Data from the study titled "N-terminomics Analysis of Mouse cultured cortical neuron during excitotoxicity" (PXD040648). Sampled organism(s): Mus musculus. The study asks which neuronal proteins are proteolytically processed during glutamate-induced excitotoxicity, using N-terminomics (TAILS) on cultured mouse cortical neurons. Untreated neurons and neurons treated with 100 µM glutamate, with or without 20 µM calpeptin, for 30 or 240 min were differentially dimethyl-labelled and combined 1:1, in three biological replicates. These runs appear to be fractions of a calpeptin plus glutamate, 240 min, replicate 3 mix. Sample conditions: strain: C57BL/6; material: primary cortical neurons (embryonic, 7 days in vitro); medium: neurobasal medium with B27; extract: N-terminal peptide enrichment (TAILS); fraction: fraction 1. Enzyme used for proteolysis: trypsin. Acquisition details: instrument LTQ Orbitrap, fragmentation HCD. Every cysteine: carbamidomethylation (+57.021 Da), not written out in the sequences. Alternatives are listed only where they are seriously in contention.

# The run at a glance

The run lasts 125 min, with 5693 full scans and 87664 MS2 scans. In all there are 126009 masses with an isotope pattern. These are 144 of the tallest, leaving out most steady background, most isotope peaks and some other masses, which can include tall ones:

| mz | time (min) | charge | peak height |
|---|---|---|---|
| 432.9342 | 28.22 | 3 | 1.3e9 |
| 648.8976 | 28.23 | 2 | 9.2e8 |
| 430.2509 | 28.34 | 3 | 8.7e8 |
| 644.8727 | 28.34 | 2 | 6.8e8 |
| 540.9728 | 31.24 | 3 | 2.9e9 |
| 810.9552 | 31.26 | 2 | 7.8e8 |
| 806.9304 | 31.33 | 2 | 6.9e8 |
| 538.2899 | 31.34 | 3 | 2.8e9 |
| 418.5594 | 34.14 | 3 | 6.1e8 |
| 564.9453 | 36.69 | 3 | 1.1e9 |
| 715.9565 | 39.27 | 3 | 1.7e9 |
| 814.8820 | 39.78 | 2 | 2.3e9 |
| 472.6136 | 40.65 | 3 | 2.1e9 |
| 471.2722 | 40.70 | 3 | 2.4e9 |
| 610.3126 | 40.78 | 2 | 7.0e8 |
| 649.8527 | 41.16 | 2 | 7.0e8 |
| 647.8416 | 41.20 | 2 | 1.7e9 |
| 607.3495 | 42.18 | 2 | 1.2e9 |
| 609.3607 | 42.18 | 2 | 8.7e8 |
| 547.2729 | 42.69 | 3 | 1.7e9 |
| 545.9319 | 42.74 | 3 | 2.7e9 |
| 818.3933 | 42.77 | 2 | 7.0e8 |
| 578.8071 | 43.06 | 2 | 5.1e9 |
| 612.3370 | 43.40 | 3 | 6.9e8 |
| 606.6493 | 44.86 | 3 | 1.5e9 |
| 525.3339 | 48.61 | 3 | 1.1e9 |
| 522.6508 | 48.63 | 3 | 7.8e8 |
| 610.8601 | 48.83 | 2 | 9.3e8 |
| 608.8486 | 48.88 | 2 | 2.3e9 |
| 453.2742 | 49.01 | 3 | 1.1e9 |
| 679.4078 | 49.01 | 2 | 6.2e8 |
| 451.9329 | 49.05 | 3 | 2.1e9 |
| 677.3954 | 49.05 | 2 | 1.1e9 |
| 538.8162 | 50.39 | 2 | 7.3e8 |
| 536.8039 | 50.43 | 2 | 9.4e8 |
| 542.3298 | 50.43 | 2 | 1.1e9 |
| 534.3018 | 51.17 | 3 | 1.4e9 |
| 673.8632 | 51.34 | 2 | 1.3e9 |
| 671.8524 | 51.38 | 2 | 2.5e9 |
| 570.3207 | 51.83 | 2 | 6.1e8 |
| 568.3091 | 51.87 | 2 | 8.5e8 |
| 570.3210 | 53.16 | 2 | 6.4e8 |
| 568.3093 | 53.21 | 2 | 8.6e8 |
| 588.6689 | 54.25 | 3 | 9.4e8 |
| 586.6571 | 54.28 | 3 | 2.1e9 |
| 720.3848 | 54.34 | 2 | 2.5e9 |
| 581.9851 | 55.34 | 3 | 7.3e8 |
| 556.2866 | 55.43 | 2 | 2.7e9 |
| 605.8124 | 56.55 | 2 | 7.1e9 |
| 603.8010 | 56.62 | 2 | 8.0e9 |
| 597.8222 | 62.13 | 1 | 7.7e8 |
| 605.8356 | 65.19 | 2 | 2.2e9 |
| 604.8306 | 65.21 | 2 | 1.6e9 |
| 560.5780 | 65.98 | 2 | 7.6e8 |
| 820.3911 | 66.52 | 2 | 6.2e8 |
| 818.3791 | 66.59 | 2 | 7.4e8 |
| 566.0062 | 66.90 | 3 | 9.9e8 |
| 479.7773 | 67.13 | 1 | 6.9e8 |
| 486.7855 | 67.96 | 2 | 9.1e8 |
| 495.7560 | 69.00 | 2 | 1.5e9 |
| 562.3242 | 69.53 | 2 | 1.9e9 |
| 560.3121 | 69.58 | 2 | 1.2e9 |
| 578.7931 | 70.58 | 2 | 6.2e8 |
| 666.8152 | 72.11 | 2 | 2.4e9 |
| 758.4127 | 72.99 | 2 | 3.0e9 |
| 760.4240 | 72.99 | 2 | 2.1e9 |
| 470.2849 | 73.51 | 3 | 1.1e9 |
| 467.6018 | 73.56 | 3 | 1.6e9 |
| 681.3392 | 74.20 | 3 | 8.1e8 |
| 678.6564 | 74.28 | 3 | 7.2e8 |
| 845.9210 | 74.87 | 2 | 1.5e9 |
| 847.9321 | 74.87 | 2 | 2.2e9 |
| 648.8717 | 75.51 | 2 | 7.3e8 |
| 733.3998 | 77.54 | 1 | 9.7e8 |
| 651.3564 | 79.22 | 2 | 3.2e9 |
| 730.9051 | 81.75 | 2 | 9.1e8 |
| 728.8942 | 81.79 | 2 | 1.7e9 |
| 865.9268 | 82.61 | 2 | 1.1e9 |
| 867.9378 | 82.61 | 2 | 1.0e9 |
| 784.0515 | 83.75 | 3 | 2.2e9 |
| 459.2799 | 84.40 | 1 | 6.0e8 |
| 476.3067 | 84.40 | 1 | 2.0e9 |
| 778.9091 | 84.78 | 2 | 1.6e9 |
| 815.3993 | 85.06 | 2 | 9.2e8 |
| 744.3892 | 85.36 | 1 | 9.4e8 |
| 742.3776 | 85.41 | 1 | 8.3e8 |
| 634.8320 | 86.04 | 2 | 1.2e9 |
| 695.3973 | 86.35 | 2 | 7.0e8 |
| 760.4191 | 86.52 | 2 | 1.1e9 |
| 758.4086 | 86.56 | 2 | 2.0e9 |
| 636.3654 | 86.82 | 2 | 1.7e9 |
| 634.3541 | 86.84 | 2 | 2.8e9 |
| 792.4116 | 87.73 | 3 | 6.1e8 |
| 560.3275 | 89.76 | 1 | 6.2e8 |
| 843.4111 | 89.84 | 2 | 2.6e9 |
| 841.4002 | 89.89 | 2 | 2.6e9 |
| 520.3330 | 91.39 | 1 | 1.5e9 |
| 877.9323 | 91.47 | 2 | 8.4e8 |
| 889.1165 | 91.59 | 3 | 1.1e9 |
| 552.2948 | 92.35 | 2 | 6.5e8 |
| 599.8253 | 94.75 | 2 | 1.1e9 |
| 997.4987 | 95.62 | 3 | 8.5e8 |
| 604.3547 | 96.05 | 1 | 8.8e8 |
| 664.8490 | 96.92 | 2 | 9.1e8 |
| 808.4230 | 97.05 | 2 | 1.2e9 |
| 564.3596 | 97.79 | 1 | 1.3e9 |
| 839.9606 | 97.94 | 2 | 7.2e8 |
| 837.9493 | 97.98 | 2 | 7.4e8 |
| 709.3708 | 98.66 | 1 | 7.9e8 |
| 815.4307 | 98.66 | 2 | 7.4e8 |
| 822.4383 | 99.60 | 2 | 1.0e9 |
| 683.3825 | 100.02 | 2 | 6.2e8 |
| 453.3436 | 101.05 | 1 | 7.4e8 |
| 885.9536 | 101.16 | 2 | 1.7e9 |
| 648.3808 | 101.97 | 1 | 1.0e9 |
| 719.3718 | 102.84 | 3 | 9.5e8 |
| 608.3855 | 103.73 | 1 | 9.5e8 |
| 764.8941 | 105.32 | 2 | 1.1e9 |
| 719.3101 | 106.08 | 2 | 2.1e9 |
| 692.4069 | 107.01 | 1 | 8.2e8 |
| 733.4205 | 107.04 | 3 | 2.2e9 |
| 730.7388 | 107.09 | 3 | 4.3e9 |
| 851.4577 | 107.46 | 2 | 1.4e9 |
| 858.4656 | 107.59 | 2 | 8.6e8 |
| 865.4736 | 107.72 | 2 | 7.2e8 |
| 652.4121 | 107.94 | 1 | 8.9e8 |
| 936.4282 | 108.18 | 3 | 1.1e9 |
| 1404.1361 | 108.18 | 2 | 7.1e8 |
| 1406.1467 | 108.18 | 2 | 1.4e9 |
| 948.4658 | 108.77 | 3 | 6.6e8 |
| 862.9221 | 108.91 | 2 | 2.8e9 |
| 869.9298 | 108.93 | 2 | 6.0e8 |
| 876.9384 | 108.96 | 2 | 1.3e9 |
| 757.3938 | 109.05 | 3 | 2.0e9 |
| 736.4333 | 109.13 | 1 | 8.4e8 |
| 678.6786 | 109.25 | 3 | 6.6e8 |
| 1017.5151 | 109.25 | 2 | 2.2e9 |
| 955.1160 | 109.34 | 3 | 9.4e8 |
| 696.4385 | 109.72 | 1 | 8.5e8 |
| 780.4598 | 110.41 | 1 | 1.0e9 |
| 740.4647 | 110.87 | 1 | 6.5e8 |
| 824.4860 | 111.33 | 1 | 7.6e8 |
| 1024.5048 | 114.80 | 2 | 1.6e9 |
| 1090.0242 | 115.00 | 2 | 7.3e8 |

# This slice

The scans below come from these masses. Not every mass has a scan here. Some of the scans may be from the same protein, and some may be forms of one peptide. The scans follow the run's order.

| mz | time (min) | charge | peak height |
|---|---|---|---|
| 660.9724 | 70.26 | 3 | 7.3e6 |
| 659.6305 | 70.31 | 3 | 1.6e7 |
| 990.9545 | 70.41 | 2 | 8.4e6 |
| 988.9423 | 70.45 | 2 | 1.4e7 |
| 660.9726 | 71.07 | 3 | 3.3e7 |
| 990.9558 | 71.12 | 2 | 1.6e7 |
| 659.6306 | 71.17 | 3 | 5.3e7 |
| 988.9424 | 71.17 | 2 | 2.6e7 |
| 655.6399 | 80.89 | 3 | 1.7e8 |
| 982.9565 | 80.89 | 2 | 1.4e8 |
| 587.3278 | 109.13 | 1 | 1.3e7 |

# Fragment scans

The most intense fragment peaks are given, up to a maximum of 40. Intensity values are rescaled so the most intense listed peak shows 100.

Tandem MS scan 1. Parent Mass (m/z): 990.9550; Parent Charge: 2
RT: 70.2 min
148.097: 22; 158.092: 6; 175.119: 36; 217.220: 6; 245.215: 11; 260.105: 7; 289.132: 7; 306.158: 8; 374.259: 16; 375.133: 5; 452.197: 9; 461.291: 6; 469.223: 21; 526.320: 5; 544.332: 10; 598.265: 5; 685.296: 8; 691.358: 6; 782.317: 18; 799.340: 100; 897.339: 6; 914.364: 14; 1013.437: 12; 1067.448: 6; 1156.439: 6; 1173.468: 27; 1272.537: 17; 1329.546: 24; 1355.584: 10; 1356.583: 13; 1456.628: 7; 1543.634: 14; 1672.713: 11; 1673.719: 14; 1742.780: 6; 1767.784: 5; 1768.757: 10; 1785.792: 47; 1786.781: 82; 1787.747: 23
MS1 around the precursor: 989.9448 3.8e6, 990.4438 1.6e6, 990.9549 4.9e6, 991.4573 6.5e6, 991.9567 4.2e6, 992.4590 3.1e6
Ranked matches: {"(me2+4)-VLESTM(ox)VCVDNSEYMR": "fairly confident"}
From: Isoform Rpn10B of 26S proteasome non-ATPase regulatory subunit 4 (Psmd4, O35226-2) (or a close relative)
Interpreted peaks: y1-NH3 158.092 | y1 175.119 | a2 217.220 | b2 245.215 | int VC 260.105 | y2-NH3 289.132 | y2 306.158 | b3 374.259 | int CVD 375.133 | y3-NH3 452.197 | b4 461.291 | y3 469.223 | b5-H2O 544.332 | y4 598.265 | y5 685.296 | b6-H2O 691.358 | y6-NH3 782.317 | y6 799.340 | y7-NH3 897.339 | y7 914.364 | y8 1013.437 | y9-NH3 1156.439 | y9 1173.468 | y10 1272.537 | y12-CH4SO 1456.628

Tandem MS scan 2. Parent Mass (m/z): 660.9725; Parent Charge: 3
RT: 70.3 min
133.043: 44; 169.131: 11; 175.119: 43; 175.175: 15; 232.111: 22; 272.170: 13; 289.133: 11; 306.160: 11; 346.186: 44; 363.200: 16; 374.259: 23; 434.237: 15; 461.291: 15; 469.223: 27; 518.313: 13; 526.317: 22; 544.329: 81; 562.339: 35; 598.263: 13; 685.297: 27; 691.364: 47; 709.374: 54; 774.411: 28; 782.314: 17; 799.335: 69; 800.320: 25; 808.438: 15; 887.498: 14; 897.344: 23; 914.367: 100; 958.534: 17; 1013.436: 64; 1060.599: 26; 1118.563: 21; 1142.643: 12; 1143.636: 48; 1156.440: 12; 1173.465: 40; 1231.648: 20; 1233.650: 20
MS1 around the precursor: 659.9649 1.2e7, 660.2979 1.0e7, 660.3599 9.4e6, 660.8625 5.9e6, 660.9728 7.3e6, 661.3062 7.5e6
The same neutral mass as scan 1, in a different charge state and at about the same time. Shared peaks include scan 1's y2, y3, y4, y5, y6, y7, y8 and y9.
Ranked matches: {"(me2+4)-VLESTM(ox)VCVDNSEYMR": "fairly confident"}
From: Isoform Rpn10B of 26S proteasome non-ATPase regulatory subunit 4 (Psmd4, O35226-2) (or a close relative)
Interpreted peaks: imm C(cam) 133.043 | y1 175.119 | y2-NH3 289.133 | y2 306.160 | b3 374.259 | b4 461.291 | y3 469.223 | b5-H2O 544.329 | b5 562.339 | y4 598.263 | y5 685.297 | b6-H2O 691.364 | b6 709.374 | y6-NH3 782.314 | y6 799.335 | b7 808.438 | y7-NH3 897.344 | y7 914.367 | y8 1013.436 | b10-CH4SO 1118.563 | y9-NH3 1156.440 | y9 1173.465

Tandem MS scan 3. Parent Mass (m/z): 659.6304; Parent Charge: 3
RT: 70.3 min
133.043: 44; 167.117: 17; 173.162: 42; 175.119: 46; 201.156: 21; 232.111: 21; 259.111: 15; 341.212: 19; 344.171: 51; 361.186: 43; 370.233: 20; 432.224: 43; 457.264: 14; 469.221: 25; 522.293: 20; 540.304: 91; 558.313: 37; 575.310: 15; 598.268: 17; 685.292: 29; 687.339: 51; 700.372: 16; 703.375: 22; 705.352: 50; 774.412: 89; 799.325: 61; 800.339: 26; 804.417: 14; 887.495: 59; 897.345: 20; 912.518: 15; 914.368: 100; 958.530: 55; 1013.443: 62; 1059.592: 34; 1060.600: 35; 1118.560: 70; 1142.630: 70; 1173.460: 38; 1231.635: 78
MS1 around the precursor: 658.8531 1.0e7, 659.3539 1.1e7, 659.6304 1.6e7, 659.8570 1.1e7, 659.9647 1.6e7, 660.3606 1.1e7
Compared with scan 1, the neutral mass is about 4.03 Da lighter. Shared peaks include that scan's y1, y3, y4, y5, y6, y7, y8 and y9. Moved by the same mass: scan 1's b3 to 370.233, b4 to 457.264.
Ranked matches: {"(me2)-VLESTM(ox)VCVDNSEYMR": "fairly confident"}
From: Isoform Rpn10B of 26S proteasome non-ATPase regulatory subunit 4 (Psmd4, O35226-2) (or a close relative)
Interpreted peaks: imm C(cam) 133.043 | y1 175.119 | b3 370.233 | b4 457.264 | y3 469.221 | b5-H2O 540.304 | b5 558.313 | y4 598.268 | y5 685.292 | b6-H2O 687.339 | b6 705.352 | y6 799.325 | b7 804.417 | y7-NH3 897.345 | y7 914.368 | y8 1013.443 | y9 1173.460

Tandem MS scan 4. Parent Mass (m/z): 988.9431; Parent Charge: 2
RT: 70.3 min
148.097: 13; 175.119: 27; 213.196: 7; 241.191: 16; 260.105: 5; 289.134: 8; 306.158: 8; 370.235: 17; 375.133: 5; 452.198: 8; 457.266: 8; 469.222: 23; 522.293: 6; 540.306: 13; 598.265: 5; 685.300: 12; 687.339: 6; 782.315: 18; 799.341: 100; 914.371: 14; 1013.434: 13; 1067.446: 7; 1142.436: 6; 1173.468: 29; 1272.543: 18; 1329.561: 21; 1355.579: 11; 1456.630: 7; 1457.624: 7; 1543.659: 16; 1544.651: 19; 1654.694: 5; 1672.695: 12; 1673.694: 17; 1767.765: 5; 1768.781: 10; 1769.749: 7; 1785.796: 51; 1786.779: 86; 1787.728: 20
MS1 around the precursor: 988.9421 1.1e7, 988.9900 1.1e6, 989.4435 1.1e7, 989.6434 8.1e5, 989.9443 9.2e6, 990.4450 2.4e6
The same neutral mass as scan 3, in a different charge state and at about the same time. Shared peaks include scan 3's y1, y3, y4, y5, y6, y7, y8 and y9.
Ranked matches: {"(me2)-VLESTM(ox)VCVDNSEYMR": "fairly confident"}
From: Isoform Rpn10B of 26S proteasome non-ATPase regulatory subunit 4 (Psmd4, O35226-2) (or a close relative)
Interpreted peaks: y1 175.119 | a2 213.196 | b2 241.191 | int VC 260.105 | y2-NH3 289.134 | y2 306.158 | b3 370.235 | int CVD 375.133 | y3-NH3 452.198 | b4 457.266 | y3 469.222 | b5-H2O 540.306 | y4 598.265 | y5 685.300 | b6-H2O 687.339 | y6-NH3 782.315 | y6 799.341 | y7 914.371 | y8 1013.434 | y9 1173.468 | y10 1272.543 | y11-CH4SO 1355.579 | y12-CH4SO 1456.630 | y12-CH4SO isotope 1457.624 | y13-CH4SO 1543.659 | y13-CH4SO isotope 1544.651 | b14-NH3 1654.694 | y14-CH4SO 1672.695 | y14-CH4SO isotope 1673.694

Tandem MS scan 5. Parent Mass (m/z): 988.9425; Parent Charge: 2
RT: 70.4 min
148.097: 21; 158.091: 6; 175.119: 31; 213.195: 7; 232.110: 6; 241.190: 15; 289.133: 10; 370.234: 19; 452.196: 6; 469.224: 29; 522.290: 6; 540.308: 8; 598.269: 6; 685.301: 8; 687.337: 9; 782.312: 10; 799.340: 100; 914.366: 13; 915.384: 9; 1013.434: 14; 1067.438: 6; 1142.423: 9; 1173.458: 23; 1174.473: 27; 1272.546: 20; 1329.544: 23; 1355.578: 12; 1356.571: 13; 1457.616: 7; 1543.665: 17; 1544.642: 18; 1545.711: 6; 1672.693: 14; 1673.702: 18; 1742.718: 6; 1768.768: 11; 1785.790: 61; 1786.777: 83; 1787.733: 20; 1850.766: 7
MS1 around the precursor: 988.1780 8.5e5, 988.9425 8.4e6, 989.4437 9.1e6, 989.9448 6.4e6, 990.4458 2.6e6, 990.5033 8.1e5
The same neutral mass as scan 3, at another charge and at about the same time. The peaks in common include scan 3's y1, y3, y4, y5, y6, y7, y8 and y9.
Ranked matches: {"(me2)-VLESTM(ox)VCVDNSEYMR": "fairly confident"}
From: Isoform Rpn10B of 26S proteasome non-ATPase regulatory subunit 4 (Psmd4, O35226-2) (or a close relative)
Interpreted peaks: y1-NH3 158.091 | y1 175.119 | a2 213.195 | b2 241.190 | y2-NH3 289.133 | b3 370.234 | y3-NH3 452.196 | y3 469.224 | b5-H2O 540.308 | y4 598.269 | y5 685.301 | b6-H2O 687.337 | y6-NH3 782.312 | y6 799.340 | y7 914.366 | y8 1013.434 | y9 1173.458 | y10 1272.546 | y11-CH4SO 1355.578 | y11-CH4SO isotope 1356.571 | y14-CH4SO 1672.693 | y14-CH4SO isotope 1673.702 | y15-CH4SO 1785.790

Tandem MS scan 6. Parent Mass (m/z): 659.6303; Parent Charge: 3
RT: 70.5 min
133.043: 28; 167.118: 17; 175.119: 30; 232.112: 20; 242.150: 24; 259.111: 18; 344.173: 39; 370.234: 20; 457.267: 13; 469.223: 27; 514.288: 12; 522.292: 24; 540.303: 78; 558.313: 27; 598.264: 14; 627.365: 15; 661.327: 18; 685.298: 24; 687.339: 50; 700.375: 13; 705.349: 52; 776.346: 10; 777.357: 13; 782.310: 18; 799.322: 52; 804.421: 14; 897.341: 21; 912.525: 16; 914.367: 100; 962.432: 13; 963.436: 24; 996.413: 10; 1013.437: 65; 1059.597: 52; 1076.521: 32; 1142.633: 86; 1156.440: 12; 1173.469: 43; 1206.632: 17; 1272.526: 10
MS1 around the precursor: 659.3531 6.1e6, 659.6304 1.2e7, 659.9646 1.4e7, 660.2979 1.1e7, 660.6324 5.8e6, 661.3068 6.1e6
The same precursor as scan 3 and at about the same time. Shared peaks include that scan's b7, y1, y3, y4, y5, y7, y8 and y9.
Ranked matches: {"(me2)-VLESTM(ox)VCVDNSEYMR": "fairly confident"}
From: Isoform Rpn10B of 26S proteasome non-ATPase regulatory subunit 4 (Psmd4, O35226-2) (or a close relative)
Interpreted peaks: imm C(cam) 133.043 | y1 175.119 | b3 370.234 | b4 457.267 | y3 469.223 | b5-H2O 540.303 | b5 558.313 | y4 598.264 | y5 685.298 | b6-H2O 687.339 | b6 705.349 | y6-NH3 782.310 | b7 804.421 | y7-NH3 897.341 | y7 914.367 | y8-NH3 996.413 | y8 1013.437 | y9-NH3 1156.440 | y9 1173.469 | y10 1272.526

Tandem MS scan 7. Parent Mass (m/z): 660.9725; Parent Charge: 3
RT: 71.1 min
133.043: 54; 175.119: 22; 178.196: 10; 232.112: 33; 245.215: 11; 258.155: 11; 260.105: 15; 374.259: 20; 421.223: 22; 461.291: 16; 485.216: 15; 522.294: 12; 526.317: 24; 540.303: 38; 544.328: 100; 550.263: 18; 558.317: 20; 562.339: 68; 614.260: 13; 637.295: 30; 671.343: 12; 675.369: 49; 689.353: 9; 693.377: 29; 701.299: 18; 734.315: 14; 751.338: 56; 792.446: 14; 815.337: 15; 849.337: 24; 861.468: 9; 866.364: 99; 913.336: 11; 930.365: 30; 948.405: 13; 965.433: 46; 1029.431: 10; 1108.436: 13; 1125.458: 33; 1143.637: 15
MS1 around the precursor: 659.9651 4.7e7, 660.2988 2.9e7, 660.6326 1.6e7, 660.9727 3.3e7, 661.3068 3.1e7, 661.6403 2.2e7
Same precursor as scan 2. A modification may sit on another residue here, which would move the fragments between the two sites. Shared peaks include that scan's b3, b4, b5 and y1.
Ranked matches: {"(me2+4)-VLESTMVCVDNSEYM(ox)R": "fairly confident"}
From: Isoform Rpn10B of 26S proteasome non-ATPase regulatory subunit 4 (Psmd4, O35226-2) (or a close relative)
Interpreted peaks: imm C(cam) 133.043 | y1 175.119 | int VC-CO 232.112 | b2 245.215 | y2-CH4SO 258.155 | int VC 260.105 | b3 374.259 | b4 461.291 | y3 485.216 | b5-H2O 544.328 | y4-CH4SO 550.263 | b5 562.339 | y4 614.260 | y5-CH4SO 637.295 | b6-H2O 675.369 | b6 693.377 | y5 701.299 | y6-CH4SO 751.338 | b7 792.446 | y6 815.337 | y7-CH4SO 866.364 | y7-NH3 913.336 | y7 930.365 | y8-CH4SO 965.433 | y8 1029.431 | y9-CH4SO 1125.458

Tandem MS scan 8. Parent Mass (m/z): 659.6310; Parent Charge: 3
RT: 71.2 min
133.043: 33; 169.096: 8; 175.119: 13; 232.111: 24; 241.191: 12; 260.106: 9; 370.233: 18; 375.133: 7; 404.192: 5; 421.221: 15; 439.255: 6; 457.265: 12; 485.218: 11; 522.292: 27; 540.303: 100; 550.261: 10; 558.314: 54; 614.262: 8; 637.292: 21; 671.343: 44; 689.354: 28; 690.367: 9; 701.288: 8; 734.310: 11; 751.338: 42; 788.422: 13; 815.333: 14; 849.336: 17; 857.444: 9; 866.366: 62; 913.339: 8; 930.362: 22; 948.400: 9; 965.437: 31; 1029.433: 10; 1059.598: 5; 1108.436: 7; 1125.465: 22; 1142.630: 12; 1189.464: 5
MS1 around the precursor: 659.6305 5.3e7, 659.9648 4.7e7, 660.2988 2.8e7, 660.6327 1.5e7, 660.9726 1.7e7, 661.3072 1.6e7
The same neutral mass as scan 4, in a different charge state. A modification may sit on another residue here, which would move the fragments between the two sites. Shared peaks include scan 4's b2, b3, b4 and y1.
Ranked matches: {"(me2)-VLESTMVCVDNSEYM(ox)R": "fairly confident"}
From: Isoform Rpn10B of 26S proteasome non-ATPase regulatory subunit 4 (Psmd4, O35226-2) (or a close relative)
Interpreted peaks: imm C(cam) 133.043 | y1 175.119 | int VC-CO 232.111 | b2 241.191 | int VC 260.106 | b3 370.233 | int CVD 375.133 | y3-CH4SO 421.221 | b4-H2O 439.255 | b4 457.265 | y3 485.218 | b5-H2O 540.303 | y4-CH4SO 550.261 | b5 558.314 | y4 614.262 | y5-CH4SO 637.292 | b6-H2O 671.343 | b6 689.354 | y5 701.288 | y6-CH4SO 751.338 | b7 788.422 | y6 815.333 | y7-CH4SO 866.366 | y7-NH3 913.339 | y7 930.362 | y8-CH4SO 965.437 | y8 1029.433 | y9-CH4SO 1125.465 | y9 1189.464

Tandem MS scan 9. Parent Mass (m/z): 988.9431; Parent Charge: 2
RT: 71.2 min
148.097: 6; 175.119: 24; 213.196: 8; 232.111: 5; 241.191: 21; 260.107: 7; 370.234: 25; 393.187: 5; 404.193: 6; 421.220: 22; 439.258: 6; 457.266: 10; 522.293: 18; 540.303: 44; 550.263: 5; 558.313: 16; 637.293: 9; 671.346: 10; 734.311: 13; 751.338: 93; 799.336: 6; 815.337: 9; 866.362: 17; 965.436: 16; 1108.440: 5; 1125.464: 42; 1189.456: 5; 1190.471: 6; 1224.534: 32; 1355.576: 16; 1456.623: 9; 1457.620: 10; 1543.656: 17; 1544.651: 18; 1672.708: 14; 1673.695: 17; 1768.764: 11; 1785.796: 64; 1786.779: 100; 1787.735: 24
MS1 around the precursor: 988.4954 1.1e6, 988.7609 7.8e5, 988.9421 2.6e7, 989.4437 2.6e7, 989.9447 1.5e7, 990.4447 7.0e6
Ranked matches: {"(me2)-VLESTMVCVDNSEYM(ox)R": "tentative"}
From: Isoform Rpn10B of 26S proteasome non-ATPase regulatory subunit 4 (Psmd4, O35226-2) (or a close relative), if the peptide is right
Interpreted peaks: y1 175.119 | a2 213.196 | b2 241.191 | b3 370.234 | y3-CH4SO 421.220 | b4-H2O 439.258 | b4 457.266 | b5-H2O 540.303 | y4-CH4SO 550.263 | b5 558.313 | y5-CH4SO 637.293 | b6-H2O 671.346 | y6-CH4SO 751.338 | y6 815.337 | y7-CH4SO 866.362 | y8-CH4SO 965.436 | y9-CH4SO 1125.464 | y9 1189.456 | y10-CH4SO 1224.534 | y11-CH4SO 1355.576 | y12-CH4SO 1456.623 | y12-CH4SO isotope 1457.620 | y13-CH4SO 1543.656 | y13-CH4SO isotope 1544.651

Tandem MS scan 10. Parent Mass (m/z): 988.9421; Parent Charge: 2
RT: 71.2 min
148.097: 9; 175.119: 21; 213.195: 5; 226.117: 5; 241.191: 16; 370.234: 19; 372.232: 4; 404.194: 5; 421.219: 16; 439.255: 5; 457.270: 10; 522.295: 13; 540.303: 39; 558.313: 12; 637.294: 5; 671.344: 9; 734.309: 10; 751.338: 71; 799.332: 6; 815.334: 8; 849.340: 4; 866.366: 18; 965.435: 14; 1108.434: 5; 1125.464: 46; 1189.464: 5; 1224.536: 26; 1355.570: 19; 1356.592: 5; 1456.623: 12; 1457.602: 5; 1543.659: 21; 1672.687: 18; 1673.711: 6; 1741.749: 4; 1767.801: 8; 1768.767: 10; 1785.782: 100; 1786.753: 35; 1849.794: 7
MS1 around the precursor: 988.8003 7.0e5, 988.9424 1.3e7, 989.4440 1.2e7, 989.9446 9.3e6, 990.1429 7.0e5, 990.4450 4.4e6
The same neutral mass as scan 3, at another charge. A modification may sit on another residue here, which would move the fragments between the two sites. Recurring here: that scan's b3, b4, b5 and y1.
Ranked matches: {"(me2)-VLESTMVCVDNSEYM(ox)R": "fairly confident"}
From: Isoform Rpn10B of 26S proteasome non-ATPase regulatory subunit 4 (Psmd4, O35226-2) (or a close relative)
Interpreted peaks: y1 175.119 | a2 213.195 | b2 241.191 | b3 370.234 | y3-CH4SO 421.219 | b4-H2O 439.255 | b4 457.270 | b5-H2O 540.303 | b5 558.313 | y5-CH4SO 637.294 | b6-H2O 671.344 | y6-CH4SO 751.338 | y6 815.334 | y7-CH4SO 866.366 | y8-CH4SO 965.435 | y9-CH4SO 1125.464 | y9 1189.464 | y10-CH4SO 1224.536 | y11-CH4SO 1355.570 | y12-CH4SO 1456.623 | y13-CH4SO 1543.659 | y14-CH4SO 1672.687 | y15-CH4SO 1785.782 | y15 1849.794

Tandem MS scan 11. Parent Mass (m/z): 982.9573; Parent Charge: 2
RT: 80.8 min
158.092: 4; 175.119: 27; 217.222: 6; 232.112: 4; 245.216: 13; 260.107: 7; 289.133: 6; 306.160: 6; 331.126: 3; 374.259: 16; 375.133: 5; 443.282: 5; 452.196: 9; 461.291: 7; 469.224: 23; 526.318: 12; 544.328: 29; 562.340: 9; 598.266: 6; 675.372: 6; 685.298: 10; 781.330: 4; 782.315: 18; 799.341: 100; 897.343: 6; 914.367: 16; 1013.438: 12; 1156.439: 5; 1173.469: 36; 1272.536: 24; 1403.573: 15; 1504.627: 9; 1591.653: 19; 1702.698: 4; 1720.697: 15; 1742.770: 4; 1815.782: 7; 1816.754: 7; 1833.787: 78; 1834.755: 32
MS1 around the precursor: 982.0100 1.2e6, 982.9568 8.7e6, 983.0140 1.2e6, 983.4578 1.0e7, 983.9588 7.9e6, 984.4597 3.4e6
Against scan 1, this peptide measures about 16.00 Da lighter. The peaks in common include that scan's y3, y4, y5, y6, y7, y8, y9 and y10.
Ranked matches: {"(me2+4)-VLESTMVCVDNSEYMR": "fairly confident"}
From: Isoform Rpn10B of 26S proteasome non-ATPase regulatory subunit 4 (Psmd4, O35226-2) (or a close relative)
Interpreted peaks: y1-NH3 158.092 | y1 175.119 | a2 217.222 | int VC-CO 232.112 | b2 245.216 | int VC 260.107 | y2-NH3 289.133 | y2 306.160 | int NSE 331.126 | b3 374.259 | int CVD 375.133 | b4-H2O 443.282 | y3-NH3 452.196 | b4 461.291 | y3 469.224 | b5-H2O 544.328 | b5 562.340 | y4 598.266 | b6-H2O 675.372 | y5 685.298 | y6-H2O 781.330 | y6-NH3 782.315 | y6 799.341 | y7-NH3 897.343 | y7 914.367 | y8 1013.438 | y9-NH3 1156.439 | y9 1173.469 | y10 1272.536 | y11 1403.573 | y12 1504.627 | y13 1591.653 | y14-H2O 1702.698 | y14 1720.697 | y15-H2O 1815.782 | y15-NH3 1816.754 | y15 1833.787

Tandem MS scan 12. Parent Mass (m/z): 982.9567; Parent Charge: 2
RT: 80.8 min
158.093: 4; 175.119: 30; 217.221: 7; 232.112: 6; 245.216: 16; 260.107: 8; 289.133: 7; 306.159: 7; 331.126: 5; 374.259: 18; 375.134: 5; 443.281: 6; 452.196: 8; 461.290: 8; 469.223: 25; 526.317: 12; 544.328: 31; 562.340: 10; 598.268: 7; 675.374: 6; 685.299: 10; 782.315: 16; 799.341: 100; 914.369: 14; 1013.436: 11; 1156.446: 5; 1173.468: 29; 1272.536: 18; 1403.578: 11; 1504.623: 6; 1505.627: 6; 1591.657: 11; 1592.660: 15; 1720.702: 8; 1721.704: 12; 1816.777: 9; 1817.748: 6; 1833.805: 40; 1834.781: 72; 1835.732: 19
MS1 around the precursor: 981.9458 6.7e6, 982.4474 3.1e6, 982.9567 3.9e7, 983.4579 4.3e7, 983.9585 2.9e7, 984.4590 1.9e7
Same precursor as scan 11 and at about the same time. Recurring here: that scan's y7, y8, y9, y10, y11, y12, y13 and y14.
Ranked matches: {"(me2+4)-VLESTMVCVDNSEYMR": "fairly confident"}
From: Isoform Rpn10B of 26S proteasome non-ATPase regulatory subunit 4 (Psmd4, O35226-2) (or a close relative)
Interpreted peaks: y1-NH3 158.093 | y1 175.119 | a2 217.221 | int VC-CO 232.112 | b2 245.216 | int VC 260.107 | y2-NH3 289.133 | y2 306.159 | int NSE 331.126 | b3 374.259 | int CVD 375.134 | b4-H2O 443.281 | y3-NH3 452.196 | b4 461.290 | y3 469.223 | b5-H2O 544.328 | b5 562.340 | y4 598.268 | b6-H2O 675.374 | y5 685.299 | y6-NH3 782.315 | y6 799.341 | y7 914.369 | y8 1013.436 | y9-NH3 1156.446 | y9 1173.468 | y10 1272.536 | y11 1403.578 | y12 1504.623 | y12 isotope 1505.627 | y13 1591.657 | y13 isotope 1592.660 | y14 1720.702 | y14 isotope 1721.704

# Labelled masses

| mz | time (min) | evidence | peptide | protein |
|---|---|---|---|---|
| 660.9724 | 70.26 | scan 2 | (me2+4)-VLESTM(ox)VCVDNSEYMR | Psmd4 (or a close relative) |
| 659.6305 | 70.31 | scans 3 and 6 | (me2)-VLESTM(ox)VCVDNSEYMR | Psmd4 (or a close relative) |
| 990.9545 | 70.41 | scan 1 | (me2+4)-VLESTM(ox)VCVDNSEYMR | Psmd4 (or a close relative) |
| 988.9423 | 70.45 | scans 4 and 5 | (me2)-VLESTM(ox)VCVDNSEYMR | Psmd4 (or a close relative) |
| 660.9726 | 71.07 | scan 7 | (me2+4)-VLESTMVCVDNSEYM(ox)R | Psmd4 (or a close relative) |
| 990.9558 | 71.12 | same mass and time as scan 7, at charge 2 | (me2+4)-VLESTMVCVDNSEYM(ox)R | Psmd4 (or a close relative) |
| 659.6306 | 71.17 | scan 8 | (me2)-VLESTMVCVDNSEYM(ox)R | Psmd4 (or a close relative) |
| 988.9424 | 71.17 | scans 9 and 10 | (me2)-VLESTMVCVDNSEYM(ox)R | Psmd4 (or a close relative) |
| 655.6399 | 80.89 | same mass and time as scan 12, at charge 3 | (me2+4)-VLESTMVCVDNSEYMR | Psmd4 (or a close relative) |
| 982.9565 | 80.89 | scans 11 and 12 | (me2+4)-VLESTMVCVDNSEYMR | Psmd4 (or a close relative) |
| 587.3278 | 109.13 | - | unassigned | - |